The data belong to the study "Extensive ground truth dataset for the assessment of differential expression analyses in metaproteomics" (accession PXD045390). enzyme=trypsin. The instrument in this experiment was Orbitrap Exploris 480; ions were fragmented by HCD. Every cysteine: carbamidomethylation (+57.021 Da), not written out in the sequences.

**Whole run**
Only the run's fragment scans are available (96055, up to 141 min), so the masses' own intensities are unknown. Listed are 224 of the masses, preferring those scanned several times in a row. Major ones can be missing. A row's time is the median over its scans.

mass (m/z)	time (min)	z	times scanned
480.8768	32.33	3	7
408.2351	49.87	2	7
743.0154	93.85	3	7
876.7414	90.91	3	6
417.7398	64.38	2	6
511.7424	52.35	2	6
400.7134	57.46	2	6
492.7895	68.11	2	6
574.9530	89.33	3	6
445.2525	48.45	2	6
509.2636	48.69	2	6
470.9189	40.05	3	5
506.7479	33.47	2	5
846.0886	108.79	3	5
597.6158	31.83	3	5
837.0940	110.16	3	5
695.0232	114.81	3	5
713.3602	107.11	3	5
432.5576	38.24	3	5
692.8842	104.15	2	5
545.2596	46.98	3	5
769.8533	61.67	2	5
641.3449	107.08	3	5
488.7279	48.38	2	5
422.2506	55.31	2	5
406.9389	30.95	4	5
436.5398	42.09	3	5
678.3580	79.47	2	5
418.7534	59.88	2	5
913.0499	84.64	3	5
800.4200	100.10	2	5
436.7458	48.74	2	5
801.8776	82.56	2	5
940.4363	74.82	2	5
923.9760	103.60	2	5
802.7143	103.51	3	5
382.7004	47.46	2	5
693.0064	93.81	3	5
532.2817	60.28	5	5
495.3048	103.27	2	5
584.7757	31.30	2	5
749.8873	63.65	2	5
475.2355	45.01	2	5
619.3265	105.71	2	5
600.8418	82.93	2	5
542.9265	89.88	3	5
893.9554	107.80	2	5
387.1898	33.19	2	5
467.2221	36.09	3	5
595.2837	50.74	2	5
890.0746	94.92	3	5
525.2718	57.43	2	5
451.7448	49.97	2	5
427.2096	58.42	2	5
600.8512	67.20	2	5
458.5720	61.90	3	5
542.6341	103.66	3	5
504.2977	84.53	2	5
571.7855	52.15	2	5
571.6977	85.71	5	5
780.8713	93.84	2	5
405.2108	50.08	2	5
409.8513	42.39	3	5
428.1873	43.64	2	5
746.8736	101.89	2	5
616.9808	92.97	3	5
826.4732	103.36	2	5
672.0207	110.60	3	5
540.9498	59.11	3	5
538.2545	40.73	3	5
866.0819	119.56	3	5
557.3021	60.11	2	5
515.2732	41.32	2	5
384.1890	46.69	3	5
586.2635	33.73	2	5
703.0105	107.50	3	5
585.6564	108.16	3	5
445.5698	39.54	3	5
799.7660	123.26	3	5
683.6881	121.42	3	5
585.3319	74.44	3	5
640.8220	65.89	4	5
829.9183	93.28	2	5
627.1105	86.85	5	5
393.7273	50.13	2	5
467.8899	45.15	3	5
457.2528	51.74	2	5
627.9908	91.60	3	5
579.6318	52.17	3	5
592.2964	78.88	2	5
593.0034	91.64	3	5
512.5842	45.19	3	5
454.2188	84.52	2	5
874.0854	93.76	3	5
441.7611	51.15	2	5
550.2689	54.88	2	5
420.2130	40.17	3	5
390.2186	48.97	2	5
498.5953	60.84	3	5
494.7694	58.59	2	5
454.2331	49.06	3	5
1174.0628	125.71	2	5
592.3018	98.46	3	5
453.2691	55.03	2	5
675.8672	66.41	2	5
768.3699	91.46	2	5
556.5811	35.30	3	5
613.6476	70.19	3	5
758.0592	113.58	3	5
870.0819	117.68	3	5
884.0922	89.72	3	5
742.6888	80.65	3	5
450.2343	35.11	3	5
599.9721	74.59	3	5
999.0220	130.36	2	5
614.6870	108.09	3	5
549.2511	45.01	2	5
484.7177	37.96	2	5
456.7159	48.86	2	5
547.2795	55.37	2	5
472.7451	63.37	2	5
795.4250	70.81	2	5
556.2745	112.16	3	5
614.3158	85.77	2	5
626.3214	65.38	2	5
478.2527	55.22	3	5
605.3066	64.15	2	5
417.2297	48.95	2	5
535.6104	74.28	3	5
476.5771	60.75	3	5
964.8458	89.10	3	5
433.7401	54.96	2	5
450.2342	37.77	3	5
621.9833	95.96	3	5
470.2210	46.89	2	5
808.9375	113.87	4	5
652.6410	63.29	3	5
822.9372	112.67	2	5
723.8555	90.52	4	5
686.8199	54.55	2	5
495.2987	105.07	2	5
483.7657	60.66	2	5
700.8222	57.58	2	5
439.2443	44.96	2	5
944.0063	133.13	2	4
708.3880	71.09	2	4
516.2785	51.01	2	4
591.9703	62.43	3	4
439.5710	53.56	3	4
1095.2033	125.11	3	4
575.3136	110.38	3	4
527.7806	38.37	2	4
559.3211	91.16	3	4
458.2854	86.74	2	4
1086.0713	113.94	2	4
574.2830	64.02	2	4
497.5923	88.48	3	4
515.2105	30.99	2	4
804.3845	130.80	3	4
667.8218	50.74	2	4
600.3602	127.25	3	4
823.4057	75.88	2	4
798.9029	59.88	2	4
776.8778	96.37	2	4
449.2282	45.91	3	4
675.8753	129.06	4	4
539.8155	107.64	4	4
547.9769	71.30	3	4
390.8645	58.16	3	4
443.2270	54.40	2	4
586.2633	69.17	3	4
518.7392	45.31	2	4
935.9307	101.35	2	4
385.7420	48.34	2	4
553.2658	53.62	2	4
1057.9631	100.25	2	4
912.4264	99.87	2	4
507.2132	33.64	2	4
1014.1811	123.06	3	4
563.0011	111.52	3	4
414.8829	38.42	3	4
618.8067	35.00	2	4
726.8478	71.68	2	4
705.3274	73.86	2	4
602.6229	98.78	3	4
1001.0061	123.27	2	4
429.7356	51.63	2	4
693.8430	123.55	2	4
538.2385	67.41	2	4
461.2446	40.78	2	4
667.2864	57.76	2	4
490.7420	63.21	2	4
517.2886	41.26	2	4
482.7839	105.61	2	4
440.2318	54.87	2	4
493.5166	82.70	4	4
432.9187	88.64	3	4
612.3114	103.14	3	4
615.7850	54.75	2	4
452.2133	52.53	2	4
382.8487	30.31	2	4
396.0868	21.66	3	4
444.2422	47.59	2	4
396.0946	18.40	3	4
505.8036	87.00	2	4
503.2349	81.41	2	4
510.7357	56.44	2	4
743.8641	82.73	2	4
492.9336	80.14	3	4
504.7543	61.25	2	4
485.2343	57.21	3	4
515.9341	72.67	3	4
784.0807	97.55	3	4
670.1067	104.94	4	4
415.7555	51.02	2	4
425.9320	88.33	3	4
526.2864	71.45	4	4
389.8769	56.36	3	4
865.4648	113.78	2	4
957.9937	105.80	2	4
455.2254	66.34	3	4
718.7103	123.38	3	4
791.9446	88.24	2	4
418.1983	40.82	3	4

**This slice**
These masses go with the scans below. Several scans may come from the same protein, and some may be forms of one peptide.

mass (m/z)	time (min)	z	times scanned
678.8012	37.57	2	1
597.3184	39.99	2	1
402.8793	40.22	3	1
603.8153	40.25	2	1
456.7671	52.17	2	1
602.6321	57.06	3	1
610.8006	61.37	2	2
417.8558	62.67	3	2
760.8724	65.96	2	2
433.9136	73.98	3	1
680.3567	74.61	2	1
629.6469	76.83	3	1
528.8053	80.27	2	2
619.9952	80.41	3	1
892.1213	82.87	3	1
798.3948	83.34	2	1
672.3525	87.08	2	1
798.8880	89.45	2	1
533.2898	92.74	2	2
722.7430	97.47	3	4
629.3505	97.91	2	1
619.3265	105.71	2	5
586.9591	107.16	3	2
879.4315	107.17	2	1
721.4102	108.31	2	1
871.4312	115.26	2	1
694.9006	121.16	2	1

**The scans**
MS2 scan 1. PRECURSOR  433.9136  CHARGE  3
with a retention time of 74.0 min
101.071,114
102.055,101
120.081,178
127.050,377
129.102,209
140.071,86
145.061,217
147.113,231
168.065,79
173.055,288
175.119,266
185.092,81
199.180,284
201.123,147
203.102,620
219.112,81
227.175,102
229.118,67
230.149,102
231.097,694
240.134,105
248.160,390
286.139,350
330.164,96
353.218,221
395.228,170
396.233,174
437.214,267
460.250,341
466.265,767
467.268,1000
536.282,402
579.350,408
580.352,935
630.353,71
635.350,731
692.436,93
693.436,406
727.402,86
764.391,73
Top candidate: DKALLEGIGVER
ID confidence: 90%
Competing matches: none
Protein: Hydrolase (RL0885, Q1MKX2, Rhizobium johnstonii)
Fragment ions:
y1 175.119
y4 460.250
y6 630.353
b7 727.402
imm E 102.055
Likely also present: GDLIAFTK, charge 2, m/z 432.74; its peaks: y1 147.113, b2 173.055, y2 248.160, b3 286.139, y3 395.228, y4 466.265, y5 579.350, y6 692.436

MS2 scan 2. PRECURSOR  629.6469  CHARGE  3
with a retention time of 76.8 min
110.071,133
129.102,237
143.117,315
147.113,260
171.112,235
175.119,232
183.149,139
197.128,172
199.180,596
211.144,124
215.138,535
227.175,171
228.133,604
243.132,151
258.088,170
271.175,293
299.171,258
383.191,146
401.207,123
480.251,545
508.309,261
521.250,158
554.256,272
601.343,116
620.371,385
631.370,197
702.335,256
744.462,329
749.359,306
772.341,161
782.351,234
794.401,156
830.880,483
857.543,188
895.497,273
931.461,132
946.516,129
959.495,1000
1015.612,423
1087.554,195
Top candidate: IIPCAGAMAAHYEQLGGK
ID confidence: 90%
Competing matches: none
Protein: Hydrolase (RL0885, Q1MKX2, Rhizobium johnstonii)
Fragment ions:
y1 147.113
y7 794.401
y8 931.461
y14^2 702.335
y15^2 782.351
y16^2 830.880
y16^3 554.256
b2 227.175
y1-H2O 129.102
a2 199.180
imm H 110.071
Likely also present: AVGAPIEVAGM(ox)AR, charge 2, m/z 629.34; its peaks: b2 171.112, y1 175.119, b3 228.133, b4 299.171, y5 521.250, y7 749.359, y9 959.495, y11 1087.554

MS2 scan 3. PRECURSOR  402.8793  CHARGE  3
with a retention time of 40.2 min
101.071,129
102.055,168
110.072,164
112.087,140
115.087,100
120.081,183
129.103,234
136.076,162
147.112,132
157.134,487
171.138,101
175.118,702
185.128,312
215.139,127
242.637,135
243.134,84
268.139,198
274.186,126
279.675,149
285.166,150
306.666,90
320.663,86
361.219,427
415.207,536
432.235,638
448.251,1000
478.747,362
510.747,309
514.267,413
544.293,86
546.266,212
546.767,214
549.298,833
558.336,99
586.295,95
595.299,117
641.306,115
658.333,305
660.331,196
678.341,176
Top candidate: QRFPETSSVR
ID confidence: 99%
Competing matches: none
Protein: 6-carboxy-5,6,7,8-tetrahydropterin synthase (exsC, Q1MBD9, Rhizobium johnstonii)
Fragment ions:
y1 175.118
y2 274.186
y3 361.219
y4 448.251
y5 549.298
y6 678.341
b2 285.166
b3 432.235
b5 658.333
y6-H2O 660.331
b2-NH3 268.139
b3-NH3 415.207
b5-NH3 641.306
b5-H2O^2 320.663
a1 101.071
imm E 102.055
imm R-NH3 112.087
imm F 120.081

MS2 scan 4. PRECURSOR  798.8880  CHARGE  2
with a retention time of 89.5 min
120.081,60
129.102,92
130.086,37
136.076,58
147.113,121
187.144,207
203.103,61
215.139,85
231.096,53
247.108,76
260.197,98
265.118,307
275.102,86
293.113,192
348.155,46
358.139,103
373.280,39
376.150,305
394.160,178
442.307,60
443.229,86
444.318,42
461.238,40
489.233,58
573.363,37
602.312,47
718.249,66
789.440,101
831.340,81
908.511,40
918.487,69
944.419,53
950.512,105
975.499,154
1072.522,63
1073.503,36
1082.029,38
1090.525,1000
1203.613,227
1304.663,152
Top candidate: EYTLN(deam)GETDEAILK
ID confidence: 99%
Competing matches: none
Protein: Hydrolase (RL0885, Q1MKX2, Rhizobium johnstonii)
Fragment ions:
y1 147.113
y2 260.197
y3 373.280
y4 444.318
y5 573.363
y7 789.440
y8 918.487
y9 975.499
y10 1090.525
y11 1203.613
y11^2 602.312
y12 1304.663
b2 293.113
b3 394.160
y1-H2O 129.102
y1-NH3 130.086
y10-H2O 1072.522
y10-NH3 1073.503
b2-H2O 275.102
b3-H2O 376.150
b4-H2O 489.233
a2 265.118
int TL-CO 187.144
int ET-CO 203.103
int TL 215.139
int ET 231.096
imm Y 136.076

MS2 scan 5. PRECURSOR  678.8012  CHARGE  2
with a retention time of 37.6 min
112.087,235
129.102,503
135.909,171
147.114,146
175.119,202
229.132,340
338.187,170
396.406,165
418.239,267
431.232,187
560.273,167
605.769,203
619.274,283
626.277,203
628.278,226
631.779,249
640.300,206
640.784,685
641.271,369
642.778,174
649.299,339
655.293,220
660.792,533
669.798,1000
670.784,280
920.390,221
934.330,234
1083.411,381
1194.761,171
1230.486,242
Top candidate: no reliable match

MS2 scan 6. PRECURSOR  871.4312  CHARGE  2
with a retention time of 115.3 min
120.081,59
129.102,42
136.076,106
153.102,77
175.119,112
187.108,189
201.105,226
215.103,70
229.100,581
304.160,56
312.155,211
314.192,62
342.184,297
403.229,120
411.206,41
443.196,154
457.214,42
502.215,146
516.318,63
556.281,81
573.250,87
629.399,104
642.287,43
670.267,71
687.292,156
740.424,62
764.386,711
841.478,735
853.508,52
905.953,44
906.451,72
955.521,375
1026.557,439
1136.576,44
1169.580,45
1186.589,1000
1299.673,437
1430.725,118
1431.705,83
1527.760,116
Top candidate: DVPMICANPDLIVER
ID confidence: 99%
Competing matches: none
Protein: Hydrolase (RL0885, Q1MKX2, Rhizobium johnstonii)
Fragment ions:
y1 175.119
y2 304.160
y3 403.229
y4 516.318
y5 629.399
y7 841.478
y8 955.521
y9 1026.557
y10 1186.589
y11 1299.673
y12 1430.725
y13 1527.760
y13^2 764.386
b2 215.103
b3 312.155
b4 443.196
b5 556.281
a2 187.108
int PM-CO 201.105
int PM 229.100
int PMI 342.184
int PMIC 502.215
int PMICA 573.250
int PMICAN 687.292

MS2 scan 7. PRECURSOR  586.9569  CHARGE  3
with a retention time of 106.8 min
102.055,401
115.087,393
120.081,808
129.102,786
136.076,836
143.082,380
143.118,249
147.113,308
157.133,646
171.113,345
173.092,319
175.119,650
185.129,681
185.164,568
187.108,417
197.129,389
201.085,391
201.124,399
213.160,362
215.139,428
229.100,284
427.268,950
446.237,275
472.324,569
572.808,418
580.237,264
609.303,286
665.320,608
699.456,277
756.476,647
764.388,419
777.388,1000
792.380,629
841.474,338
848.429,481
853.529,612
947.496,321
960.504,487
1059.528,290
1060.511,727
Top candidate: DVPM(ox)ICANPDLIVER with an M+1 precursor
ID confidence: 50%
Competing matches: something unlisted (50%)
Protein: Hydrolase (RL0885, Q1MKX2, Rhizobium johnstonii), if the peptide is right
Fragment ions:
y1 175.119
y7 841.474
a2 187.108
imm E 102.055

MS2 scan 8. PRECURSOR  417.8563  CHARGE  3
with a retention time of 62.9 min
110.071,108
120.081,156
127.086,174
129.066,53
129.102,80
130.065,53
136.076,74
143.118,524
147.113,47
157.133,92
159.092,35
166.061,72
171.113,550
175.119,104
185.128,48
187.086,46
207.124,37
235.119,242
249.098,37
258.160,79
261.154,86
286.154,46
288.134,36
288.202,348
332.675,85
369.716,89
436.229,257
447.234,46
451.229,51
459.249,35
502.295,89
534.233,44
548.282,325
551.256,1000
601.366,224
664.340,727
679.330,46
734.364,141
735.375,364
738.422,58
Top candidate: unknown

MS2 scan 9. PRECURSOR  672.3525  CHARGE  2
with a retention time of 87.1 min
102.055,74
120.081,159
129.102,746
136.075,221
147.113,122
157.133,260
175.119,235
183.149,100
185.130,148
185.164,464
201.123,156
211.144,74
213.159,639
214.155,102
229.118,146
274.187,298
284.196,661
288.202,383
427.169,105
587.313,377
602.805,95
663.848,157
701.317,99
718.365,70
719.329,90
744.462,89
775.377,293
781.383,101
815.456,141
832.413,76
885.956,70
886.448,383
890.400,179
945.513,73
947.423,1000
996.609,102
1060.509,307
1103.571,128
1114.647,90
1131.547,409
Top candidate: VLAIGDGMPTDVR
ID confidence: 99%
Competing matches: none
Protein: Hydrolase (RL0885, Q1MKX2, Rhizobium johnstonii)
Fragment ions:
y1 175.119
y2 274.187
y5 587.313
y7 775.377
y8 890.400
y9 947.423
y10 1060.509
y11 1131.547
b2 213.159
b3 284.196
a2 185.164
int LA-CO 157.133
int LA 185.130

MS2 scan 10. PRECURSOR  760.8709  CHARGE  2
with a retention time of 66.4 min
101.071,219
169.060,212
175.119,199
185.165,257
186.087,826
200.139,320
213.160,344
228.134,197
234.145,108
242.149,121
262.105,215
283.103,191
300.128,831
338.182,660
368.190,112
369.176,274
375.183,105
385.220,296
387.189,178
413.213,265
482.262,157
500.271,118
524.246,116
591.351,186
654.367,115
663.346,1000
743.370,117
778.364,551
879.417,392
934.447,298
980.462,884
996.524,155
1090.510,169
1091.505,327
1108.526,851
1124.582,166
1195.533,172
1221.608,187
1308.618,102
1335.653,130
Top candidate: GQNIQTTDPIDYR
ID confidence: 99%
Competing matches: none
Protein: Flagellar biosynthetic protein FliP (fliP, Q1MLE3, Rhizobium johnstonii)
Fragment ions:
y1 175.119
y2 338.182
y5 663.346
y7 879.417
y8 980.462
y9 1108.526
y10 1221.608
y11 1335.653
b2 186.087
b3 300.128
b4 413.213
b7 743.370
y9-H2O 1090.510
y9-NH3 1091.505
b2-NH3 169.060
b3-NH3 283.103
b5-NH3 524.246
a4 385.220
int NI-CO 200.139
int NI 228.134
int IQ 242.149
imm Q 101.071

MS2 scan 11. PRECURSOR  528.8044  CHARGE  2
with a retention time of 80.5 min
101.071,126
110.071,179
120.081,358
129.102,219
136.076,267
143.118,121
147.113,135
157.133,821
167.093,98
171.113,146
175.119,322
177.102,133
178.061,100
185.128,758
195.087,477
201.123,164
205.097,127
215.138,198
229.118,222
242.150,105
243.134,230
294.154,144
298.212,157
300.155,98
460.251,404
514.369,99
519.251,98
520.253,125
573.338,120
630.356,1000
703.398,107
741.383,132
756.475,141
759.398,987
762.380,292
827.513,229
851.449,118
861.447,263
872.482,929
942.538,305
Compared with scan 1, the neutral mass is about 243.12 Da lighter. Recurring here: that scan's y1, y4 and y6.
Top candidate: ALLEGIGVER
ID confidence: 99%
Competing matches: none
Protein: Hydrolase (RL0885, Q1MKX2, Rhizobium johnstonii)
Fragment ions:
y1 175.119
y4 460.251
y5 573.338
y6 630.356
y7 759.398
y8 872.482
b2 185.128
b3 298.212
y7-H2O 741.383
a2 157.133
int GI-CO 143.118
int GI 171.113
int VE-CO 201.123
int LE-CO 215.138
int VE 229.118
int LE 243.134
int LEG 300.155

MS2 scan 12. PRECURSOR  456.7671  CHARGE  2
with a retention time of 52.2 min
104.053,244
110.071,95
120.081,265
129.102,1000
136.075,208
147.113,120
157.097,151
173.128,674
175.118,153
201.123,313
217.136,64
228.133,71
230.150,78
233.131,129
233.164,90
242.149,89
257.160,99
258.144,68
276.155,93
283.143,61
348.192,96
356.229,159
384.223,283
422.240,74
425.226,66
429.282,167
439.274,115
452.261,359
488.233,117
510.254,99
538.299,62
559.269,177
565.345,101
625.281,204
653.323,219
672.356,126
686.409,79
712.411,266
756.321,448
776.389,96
Top candidate: SLFIPAHK
ID confidence: 98%
Competing matches: none
Protein: sn-glycerol-3-phosphate-binding periplasmic protein UgpB (RL2345, Q1MGT3, Rhizobium johnstonii)
Fragment ions:
y1 147.113
y4 452.261
y5 565.345
y6 712.411
b2 201.123
b3 348.192
y1-H2O 129.102
a2 173.128
imm H 110.071
imm F 120.081
Likely also present: AGLIAPDEK, charge 2, m/z 457.25; its peaks: b3 242.149, y2 276.155, y4 488.233, y5 559.269, y6 672.356

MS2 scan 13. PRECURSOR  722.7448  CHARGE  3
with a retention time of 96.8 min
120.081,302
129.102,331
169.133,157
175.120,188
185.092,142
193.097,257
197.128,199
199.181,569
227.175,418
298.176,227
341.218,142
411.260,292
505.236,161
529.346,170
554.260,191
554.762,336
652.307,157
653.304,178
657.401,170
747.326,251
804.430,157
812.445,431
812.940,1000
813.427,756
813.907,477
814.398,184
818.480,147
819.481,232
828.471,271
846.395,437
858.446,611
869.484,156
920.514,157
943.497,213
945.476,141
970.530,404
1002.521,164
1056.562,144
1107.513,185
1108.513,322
Top candidate: no confident match

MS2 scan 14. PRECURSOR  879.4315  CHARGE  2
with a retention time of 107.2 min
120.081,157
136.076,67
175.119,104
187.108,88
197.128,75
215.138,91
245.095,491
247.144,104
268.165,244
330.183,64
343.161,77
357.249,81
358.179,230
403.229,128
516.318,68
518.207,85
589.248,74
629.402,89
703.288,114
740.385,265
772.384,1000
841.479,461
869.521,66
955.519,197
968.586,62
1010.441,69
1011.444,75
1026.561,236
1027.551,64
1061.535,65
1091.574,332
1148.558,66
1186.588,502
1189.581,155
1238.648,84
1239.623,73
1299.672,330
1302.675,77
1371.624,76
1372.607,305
Compared with scan 6, the neutral mass is about 16.00 Da heavier. Shared peaks include scan 6's y3, y4, y5, y7, y8, y9, y10 and y11. Shifted by that mass, divided by the ion's charge: scan 6's y13^2 to 772.384.
Top candidate: DVPM(ox)ICANPDLIVER
ID confidence: 99%
Competing matches: none
Protein: Hydrolase (RL0885, Q1MKX2, Rhizobium johnstonii)
Fragment ions:
y1 175.119
y3 403.229
y4 516.318
y5 629.402
y7 841.479
y8 955.519
y9 1026.561
y10 1186.588
y11 1299.672
y13^2 772.384
y13-CH4SO^2 740.385
a2 187.108
int VP 197.128
int PM(ox) 245.095
int PM(ox)I 358.179
int PM(ox)IC 518.207
int PM(ox)ICA 589.248
int PM(ox)ICAN 703.288

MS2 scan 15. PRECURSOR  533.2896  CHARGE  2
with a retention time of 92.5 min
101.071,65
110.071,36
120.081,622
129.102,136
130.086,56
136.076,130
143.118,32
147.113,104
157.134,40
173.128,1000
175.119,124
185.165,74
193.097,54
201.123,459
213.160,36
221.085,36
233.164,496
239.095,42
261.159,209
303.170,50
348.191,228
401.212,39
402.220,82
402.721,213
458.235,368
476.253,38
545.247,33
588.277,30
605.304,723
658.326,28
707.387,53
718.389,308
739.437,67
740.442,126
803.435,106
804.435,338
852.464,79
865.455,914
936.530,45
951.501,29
Top candidate: TVFLFGPER
ID confidence: 99%
Competing matches: none
Protein: Hydrolase (RL0885, Q1MKX2, Rhizobium johnstonii)
Fragment ions:
y1 175.119
y3 401.212
y4 458.235
y5 605.304
y6 718.389
y7 865.455
b2 201.123
b3 348.191
y5-NH3 588.277
a2 173.128
int FL-CO 233.164
int FL 261.159
imm F 120.081

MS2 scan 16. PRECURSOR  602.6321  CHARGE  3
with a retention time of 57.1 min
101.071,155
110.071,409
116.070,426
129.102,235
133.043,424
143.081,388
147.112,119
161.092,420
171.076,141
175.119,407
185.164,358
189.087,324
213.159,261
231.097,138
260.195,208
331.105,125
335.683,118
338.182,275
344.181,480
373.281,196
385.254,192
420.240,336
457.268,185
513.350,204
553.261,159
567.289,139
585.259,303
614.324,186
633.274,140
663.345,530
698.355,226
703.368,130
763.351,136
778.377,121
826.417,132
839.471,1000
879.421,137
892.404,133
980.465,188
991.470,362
Against scan 10, the neutral mass is about 285.15 Da heavier. Shared peaks include scan 10's y1, y2, y5, y7 and y8. Shifted by that mass: that scan's b4 to 698.355 (b6 here).
Top candidate: ERGQNIQTTDPIDYR
ID confidence: 99%
Competing matches: none
Protein: Flagellar biosynthetic protein FliP (fliP, Q1MLE3, Rhizobium johnstonii)
Fragment ions:
y1 175.119
y2 338.182
y5 663.345
y6 778.377
y7 879.421
y8 980.465
b6 698.355
b7 826.417
imm Q 101.071

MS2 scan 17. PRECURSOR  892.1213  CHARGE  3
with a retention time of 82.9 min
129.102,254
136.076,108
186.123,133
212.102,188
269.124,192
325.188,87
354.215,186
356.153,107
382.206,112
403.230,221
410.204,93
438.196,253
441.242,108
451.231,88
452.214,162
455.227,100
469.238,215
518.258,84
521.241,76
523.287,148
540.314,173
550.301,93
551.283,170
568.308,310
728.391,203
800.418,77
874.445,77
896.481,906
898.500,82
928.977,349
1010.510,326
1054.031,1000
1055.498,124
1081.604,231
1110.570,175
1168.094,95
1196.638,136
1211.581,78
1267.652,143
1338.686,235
Top candidate: VSGPNISYGANYIAADGKPAPIDQGAK
ID confidence: 90%
Competing matches: none
Protein: sn-glycerol-3-phosphate-binding periplasmic protein UgpB (RL2345, Q1MGT3, Rhizobium johnstonii)
Fragment ions:
y4 403.230
y5 518.258
y7 728.391
y9 896.481
y11 1081.604
y12 1196.638
y13 1267.652
y14 1338.686
y19^2 928.977
y20^2 1010.510
y21^2 1054.031
y22^2 1110.570
b5 455.227
b6 568.308
y1-H2O 129.102
b5-NH3 438.196
b6-H2O 550.301
b6-NH3 551.283
a6 540.314
int GK 186.123
int PN 212.102
int GPN 269.124
int PNI 325.188
int GKPA 354.215
int SGPN 356.153
int GPNI 382.206
imm Y 136.076

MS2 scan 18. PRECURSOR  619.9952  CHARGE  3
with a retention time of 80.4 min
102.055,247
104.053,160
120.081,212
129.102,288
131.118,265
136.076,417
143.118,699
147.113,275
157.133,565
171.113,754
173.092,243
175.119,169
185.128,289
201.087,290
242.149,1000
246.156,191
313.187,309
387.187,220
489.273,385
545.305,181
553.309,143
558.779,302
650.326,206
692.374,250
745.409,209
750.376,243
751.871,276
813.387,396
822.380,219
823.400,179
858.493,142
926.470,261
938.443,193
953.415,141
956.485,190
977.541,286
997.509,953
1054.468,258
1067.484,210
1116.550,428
Top candidate: unassigned
Some peaks fit a peptide that may have been co-isolated: LQALYEQAFR, charge 2, m/z 619.83; its peaks: y1 175.119, b2 242.149, b3 313.187, y5 650.326, y6 813.387, y7 926.470, y8 997.509

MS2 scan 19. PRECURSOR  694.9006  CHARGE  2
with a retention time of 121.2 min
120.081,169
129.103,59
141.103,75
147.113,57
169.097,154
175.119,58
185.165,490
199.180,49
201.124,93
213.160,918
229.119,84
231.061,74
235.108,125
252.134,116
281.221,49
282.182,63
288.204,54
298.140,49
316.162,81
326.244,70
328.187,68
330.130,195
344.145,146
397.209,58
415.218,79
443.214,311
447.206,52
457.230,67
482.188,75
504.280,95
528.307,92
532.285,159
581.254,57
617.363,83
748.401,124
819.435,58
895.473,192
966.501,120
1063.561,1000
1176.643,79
Top candidate: VLIPAFMISEIR
ID confidence: 99%
Competing matches: none
Protein: Flagellar biosynthetic protein FliP (fliP, Q1MLE3, Rhizobium johnstonii)
Fragment ions:
y1 175.119
y2 288.204
y4 504.280
y5 617.363
y6 748.401
y7 895.473
y8 966.501
y9 1063.561
y9^2 532.285
y10 1176.643
b2 213.160
b3 326.244
a2 185.165
int PA-CO 141.103
int PA 169.097
int IS 201.124
int IPA 282.182
int PAFM 447.206
imm F 120.081

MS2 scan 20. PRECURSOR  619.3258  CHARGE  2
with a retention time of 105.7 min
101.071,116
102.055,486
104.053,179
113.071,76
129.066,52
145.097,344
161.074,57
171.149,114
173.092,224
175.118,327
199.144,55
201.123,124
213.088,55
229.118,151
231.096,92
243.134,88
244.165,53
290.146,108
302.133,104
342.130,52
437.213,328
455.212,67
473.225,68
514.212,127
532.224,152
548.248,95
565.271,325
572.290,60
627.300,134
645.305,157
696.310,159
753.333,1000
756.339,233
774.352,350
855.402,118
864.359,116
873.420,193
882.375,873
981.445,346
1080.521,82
Top candidate: unassigned
Some peaks fit a peptide that may have been co-isolated: TAETELEVVEGMQFDR, charge 3, m/z 618.62; its peaks: b2 173.092, y1 175.118, y2 290.146, b3 302.133, y3 437.213, b5 532.224, y4 565.271, b6 645.305, y5 696.310, y6 753.333, b7 774.352, b8 873.420, y7 882.375, y8 981.445, y9 1080.521

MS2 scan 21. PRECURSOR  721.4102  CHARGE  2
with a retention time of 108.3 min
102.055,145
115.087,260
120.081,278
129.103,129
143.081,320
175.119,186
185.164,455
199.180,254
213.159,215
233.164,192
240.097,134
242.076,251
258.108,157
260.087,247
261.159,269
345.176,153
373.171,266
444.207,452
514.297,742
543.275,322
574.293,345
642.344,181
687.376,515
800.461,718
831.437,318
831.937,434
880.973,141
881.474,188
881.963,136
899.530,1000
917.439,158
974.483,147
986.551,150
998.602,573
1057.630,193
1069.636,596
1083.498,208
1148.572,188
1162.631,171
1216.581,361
Top candidate: DSGLAVVLITNSPR
ID confidence: 90%
Competing matches: none
Protein: Hydrolase (RL0885, Q1MKX2, Rhizobium johnstonii)
Fragment ions:
y1 175.119
y5 574.293
y6 687.376
y7 800.461
y8 899.530
y9 998.602
y10 1069.636
b3 260.087
b4 373.171
b5 444.207
b6 543.275
b7 642.344
b3-H2O 242.076
a4 345.176
int VL-CO 185.164
int VL 213.159

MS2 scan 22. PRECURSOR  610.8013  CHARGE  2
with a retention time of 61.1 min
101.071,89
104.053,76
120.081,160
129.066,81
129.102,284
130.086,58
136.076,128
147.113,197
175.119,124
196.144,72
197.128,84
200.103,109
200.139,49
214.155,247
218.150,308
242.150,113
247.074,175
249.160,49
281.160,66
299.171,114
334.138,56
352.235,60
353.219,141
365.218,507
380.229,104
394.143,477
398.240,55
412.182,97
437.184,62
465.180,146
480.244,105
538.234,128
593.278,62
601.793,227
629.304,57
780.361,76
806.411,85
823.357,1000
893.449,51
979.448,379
Top candidate: QIGVPDSAYDR
ID confidence: 65%
Competing matches: something unlisted (35%)
Protein: Hydrolase (RL0885, Q1MKX2, Rhizobium johnstonii), if the peptide is right
Fragment ions:
y1 175.119
y7 823.357
y7^2 412.182
y9 979.448
b2 242.150
b3 299.171
b4 398.240
b3-H2O 281.160
b4-H2O 380.229
a1 101.071
a2 214.155
precursor-H2O^2 601.793
int VP 197.128
imm Y 136.076

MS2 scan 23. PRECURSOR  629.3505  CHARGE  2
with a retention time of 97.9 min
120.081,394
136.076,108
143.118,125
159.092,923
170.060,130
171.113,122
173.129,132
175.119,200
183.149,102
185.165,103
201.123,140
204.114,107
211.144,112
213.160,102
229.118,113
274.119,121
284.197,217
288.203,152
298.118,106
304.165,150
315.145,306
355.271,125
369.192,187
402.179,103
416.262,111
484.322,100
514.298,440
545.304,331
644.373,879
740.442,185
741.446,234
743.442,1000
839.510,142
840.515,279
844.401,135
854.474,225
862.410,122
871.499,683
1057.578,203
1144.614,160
Top candidate: LSWQVVEQLR
ID confidence: 99%
Competing matches: none
Protein: Hydrolase (RL0885, Q1MKX2, Rhizobium johnstonii)
Fragment ions:
y1 175.119
y2 288.203
y3 416.262
y4 545.304
y5 644.373
y6 743.442
y7 871.499
y8 1057.578
y9 1144.614
b2 201.123
y7-NH3 854.474
b3-H2O 369.192
a2 173.129
int VE 229.118
int SW 274.119
int WQ 315.145
int SWQ 402.179
imm W 159.092
Likely also present: VGFIVANAPVIR, charge 2, m/z 628.38; its peaks: b3 304.165, y4 484.322, y7 740.442, y8 839.510

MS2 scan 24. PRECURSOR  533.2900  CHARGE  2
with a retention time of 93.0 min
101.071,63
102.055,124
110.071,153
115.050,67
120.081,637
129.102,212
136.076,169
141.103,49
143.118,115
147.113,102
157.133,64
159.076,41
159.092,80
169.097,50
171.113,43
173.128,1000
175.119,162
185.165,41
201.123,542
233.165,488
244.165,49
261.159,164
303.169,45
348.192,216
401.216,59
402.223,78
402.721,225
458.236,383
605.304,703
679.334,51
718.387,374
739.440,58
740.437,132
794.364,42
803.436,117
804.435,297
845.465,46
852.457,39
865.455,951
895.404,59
Same precursor as scan 15 and at about the same time. The peaks in common include scan 15's b2, b3, y1, y3, y4, y5, y6 and y7.
Top candidate: TVFLFGPER
ID confidence: 99%
Competing matches: none
Protein: Hydrolase (RL0885, Q1MKX2, Rhizobium johnstonii)
Fragment ions:
y1 175.119
y3 401.216
y4 458.236
y5 605.304
y6 718.387
y7 865.455
b2 201.123
b3 348.192
a2 173.128
int FL-CO 233.165
int FL 261.159
imm E 102.055
imm F 120.081

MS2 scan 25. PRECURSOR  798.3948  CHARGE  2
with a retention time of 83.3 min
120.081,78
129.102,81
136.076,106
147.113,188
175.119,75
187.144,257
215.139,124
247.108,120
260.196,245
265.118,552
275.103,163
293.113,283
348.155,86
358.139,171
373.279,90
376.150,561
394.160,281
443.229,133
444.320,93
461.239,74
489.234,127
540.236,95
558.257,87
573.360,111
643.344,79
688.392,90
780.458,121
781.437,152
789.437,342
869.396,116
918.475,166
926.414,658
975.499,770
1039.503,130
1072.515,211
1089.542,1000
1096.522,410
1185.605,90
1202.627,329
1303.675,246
Compared with scan 4, the neutral mass is about 0.99 Da lighter. Shared peaks include that scan's y1, y2, y3, y4, y5, y7, y8 and y9. Shifted by that mass: scan 4's y10 to 1089.542, y11 to 1202.627, y12 to 1303.675.
Top candidate: EYTLNGETDEAILK
ID confidence: 99%
Competing matches: none
Protein: Hydrolase (RL0885, Q1MKX2, Rhizobium johnstonii)
Fragment ions:
y1 147.113
y2 260.196
y3 373.279
y4 444.320
y5 573.360
y6 688.392
y7 789.437
y8 918.475
y9 975.499
y10 1089.542
y11 1202.627
y12 1303.675
b2 293.113
b3 394.160
y1-H2O 129.102
y10-NH3 1072.515
y11-NH3 1185.605
b2-H2O 275.103
b3-H2O 376.150
b4-H2O 489.234
a2 265.118
int TL-CO 187.144
int TL 215.139
imm Y 136.076
Likely also present: SEGGGLGIGGGSGFMSAR, charge 2, m/z 798.88; its peaks: y1 175.119, y9 869.396, y10 926.414, y11 1039.503, y12 1096.522

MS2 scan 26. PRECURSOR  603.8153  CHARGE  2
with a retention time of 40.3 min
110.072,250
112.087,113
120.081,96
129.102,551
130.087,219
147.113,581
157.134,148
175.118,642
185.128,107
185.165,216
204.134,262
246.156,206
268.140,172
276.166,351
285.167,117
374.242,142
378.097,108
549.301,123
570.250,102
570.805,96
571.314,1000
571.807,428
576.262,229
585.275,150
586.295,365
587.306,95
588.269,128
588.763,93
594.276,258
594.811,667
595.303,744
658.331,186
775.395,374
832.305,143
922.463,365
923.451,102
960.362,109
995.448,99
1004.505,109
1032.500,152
The same neutral mass as scan 3, at another charge and at about the same time. Recurring here: scan 3's b2, b5, y1 and y5.
Top candidate: QRFPETSSVR
ID confidence: 90%
Competing matches: none
Protein: 6-carboxy-5,6,7,8-tetrahydropterin synthase (exsC, Q1MBD9, Rhizobium johnstonii)
Fragment ions:
y1 175.118
y5 549.301
y7 775.395
y8 922.463
b2 285.167
b5 658.331
b9 1032.500
b2-NH3 268.140
precursor-H2O^2 594.811
precursor-NH3^2 595.303
imm R-NH3 112.087
imm F 120.081

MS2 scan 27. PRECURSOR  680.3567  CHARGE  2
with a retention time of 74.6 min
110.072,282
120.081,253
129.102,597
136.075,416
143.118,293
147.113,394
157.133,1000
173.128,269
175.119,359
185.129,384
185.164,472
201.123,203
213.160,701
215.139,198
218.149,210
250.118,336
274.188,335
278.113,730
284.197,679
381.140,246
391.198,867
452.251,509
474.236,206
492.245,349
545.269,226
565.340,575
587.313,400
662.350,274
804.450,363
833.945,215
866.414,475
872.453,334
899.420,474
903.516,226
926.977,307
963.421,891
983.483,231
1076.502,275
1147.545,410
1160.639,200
Compared with scan 9, the neutral mass is about 16.01 Da heavier. Recurring here: scan 9's b2, b3, y1, y2 and y5. Shifted by that mass: scan 9's y9 to 963.421, y10 to 1076.502, y11 to 1147.545.
Top candidate: VLAIGDGM(ox)PTDVR
ID confidence: 90%
Competing matches: none
Protein: Hydrolase (RL0885, Q1MKX2, Rhizobium johnstonii)
Fragment ions:
y1 175.119
y2 274.188
y5 587.313
y9 963.421
y10 1076.502
y11 1147.545
b2 213.160
b3 284.197
y9-CH4SO 899.420
a2 185.164

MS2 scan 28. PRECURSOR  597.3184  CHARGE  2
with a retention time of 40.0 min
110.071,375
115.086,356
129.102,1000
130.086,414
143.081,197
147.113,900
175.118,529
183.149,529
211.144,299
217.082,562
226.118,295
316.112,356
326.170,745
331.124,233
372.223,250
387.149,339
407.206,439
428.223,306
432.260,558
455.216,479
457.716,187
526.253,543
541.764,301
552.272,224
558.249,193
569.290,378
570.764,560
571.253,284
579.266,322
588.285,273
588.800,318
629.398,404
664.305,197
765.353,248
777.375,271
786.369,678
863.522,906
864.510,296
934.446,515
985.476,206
Top candidate: TDNPHVQAALK
ID confidence: 99%
Competing matches: none
Protein: sn-glycerol-3-phosphate-binding periplasmic protein UgpB (RL2345, Q1MGT3, Rhizobium johnstonii)
Fragment ions:
y1 147.113
y6 629.398
y8 863.522
y8^2 432.260
b2 217.082
b3 331.124
b6 664.305
b9 934.446
y1-H2O 129.102
y1-NH3 130.086
precursor-NH3^2 588.800
imm H 110.071

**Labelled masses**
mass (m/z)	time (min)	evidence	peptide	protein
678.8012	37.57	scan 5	unknown	-
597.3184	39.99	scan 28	TDNPHVQAALK	sn-glycerol-3-phosphate-binding periplasmic protein UgpB (Q1MGT3)
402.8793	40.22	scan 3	QRFPETSSVR	exsC
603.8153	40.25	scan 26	QRFPETSSVR	exsC
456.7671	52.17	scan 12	SLFIPAHK	sn-glycerol-3-phosphate-binding periplasmic protein UgpB (Q1MGT3)
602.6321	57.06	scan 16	ERGQNIQTTDPIDYR	fliP
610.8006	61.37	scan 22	QIGVPDSAYDR (uncertain)	Hydrolase (Q1MKX2), if the peptide is right
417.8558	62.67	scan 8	unknown	-
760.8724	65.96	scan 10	GQNIQTTDPIDYR	fliP
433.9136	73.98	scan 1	DKALLEGIGVER	Hydrolase (Q1MKX2)
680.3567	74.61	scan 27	VLAIGDGM(ox)PTDVR	Hydrolase (Q1MKX2)
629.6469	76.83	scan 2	IIPCAGAMAAHYEQLGGK	Hydrolase (Q1MKX2)
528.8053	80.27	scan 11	ALLEGIGVER	Hydrolase (Q1MKX2)
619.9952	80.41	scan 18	unknown	-
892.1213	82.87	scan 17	VSGPNISYGANYIAADGKPAPIDQGAK	sn-glycerol-3-phosphate-binding periplasmic protein UgpB (Q1MGT3)
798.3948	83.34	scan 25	EYTLNGETDEAILK	Hydrolase (Q1MKX2)
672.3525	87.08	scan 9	VLAIGDGMPTDVR	Hydrolase (Q1MKX2)
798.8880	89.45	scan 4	EYTLN(deam)GETDEAILK	Hydrolase (Q1MKX2)
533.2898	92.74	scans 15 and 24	TVFLFGPER	Hydrolase (Q1MKX2)
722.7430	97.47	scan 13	unknown	-
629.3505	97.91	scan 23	LSWQVVEQLR	Hydrolase (Q1MKX2)
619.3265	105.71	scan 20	unknown	-
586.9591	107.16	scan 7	DVPM(ox)ICANPDLIVER with an M+1 precursor (only a guess)	Hydrolase (Q1MKX2), if the peptide is right
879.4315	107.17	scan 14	DVPM(ox)ICANPDLIVER	Hydrolase (Q1MKX2)
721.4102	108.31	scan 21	DSGLAVVLITNSPR	Hydrolase (Q1MKX2)
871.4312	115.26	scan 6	DVPMICANPDLIVER	Hydrolase (Q1MKX2)
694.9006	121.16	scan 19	VLIPAFMISEIR	fliP

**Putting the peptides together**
- Scans 1, 2, 4, 6, 9, 11, 14, 15, 21, 23, 24, 25 and 27: 9 peptides of Hydrolase (RL0885, Q1MKX2, Rhizobium johnstonii). These scans cover residues 45-68, 97-117, 153-167, 171-188, 219-231 and 251-264 of its 282 residues. Scans 7 and 22 may belong here too.
- Scans 10, 16 and 19: 3 peptides of Flagellar biosynthetic protein FliP (fliP, Q1MLE3, Rhizobium johnstonii). These scans cover residues 155-181 of its 245 residues.
- Scans 12, 17 and 28: 3 peptides of sn-glycerol-3-phosphate-binding periplasmic protein UgpB (RL2345, Q1MGT3, Rhizobium johnstonii). These scans cover residues 188-214, 330-337 and 348-358 of its 419 residues.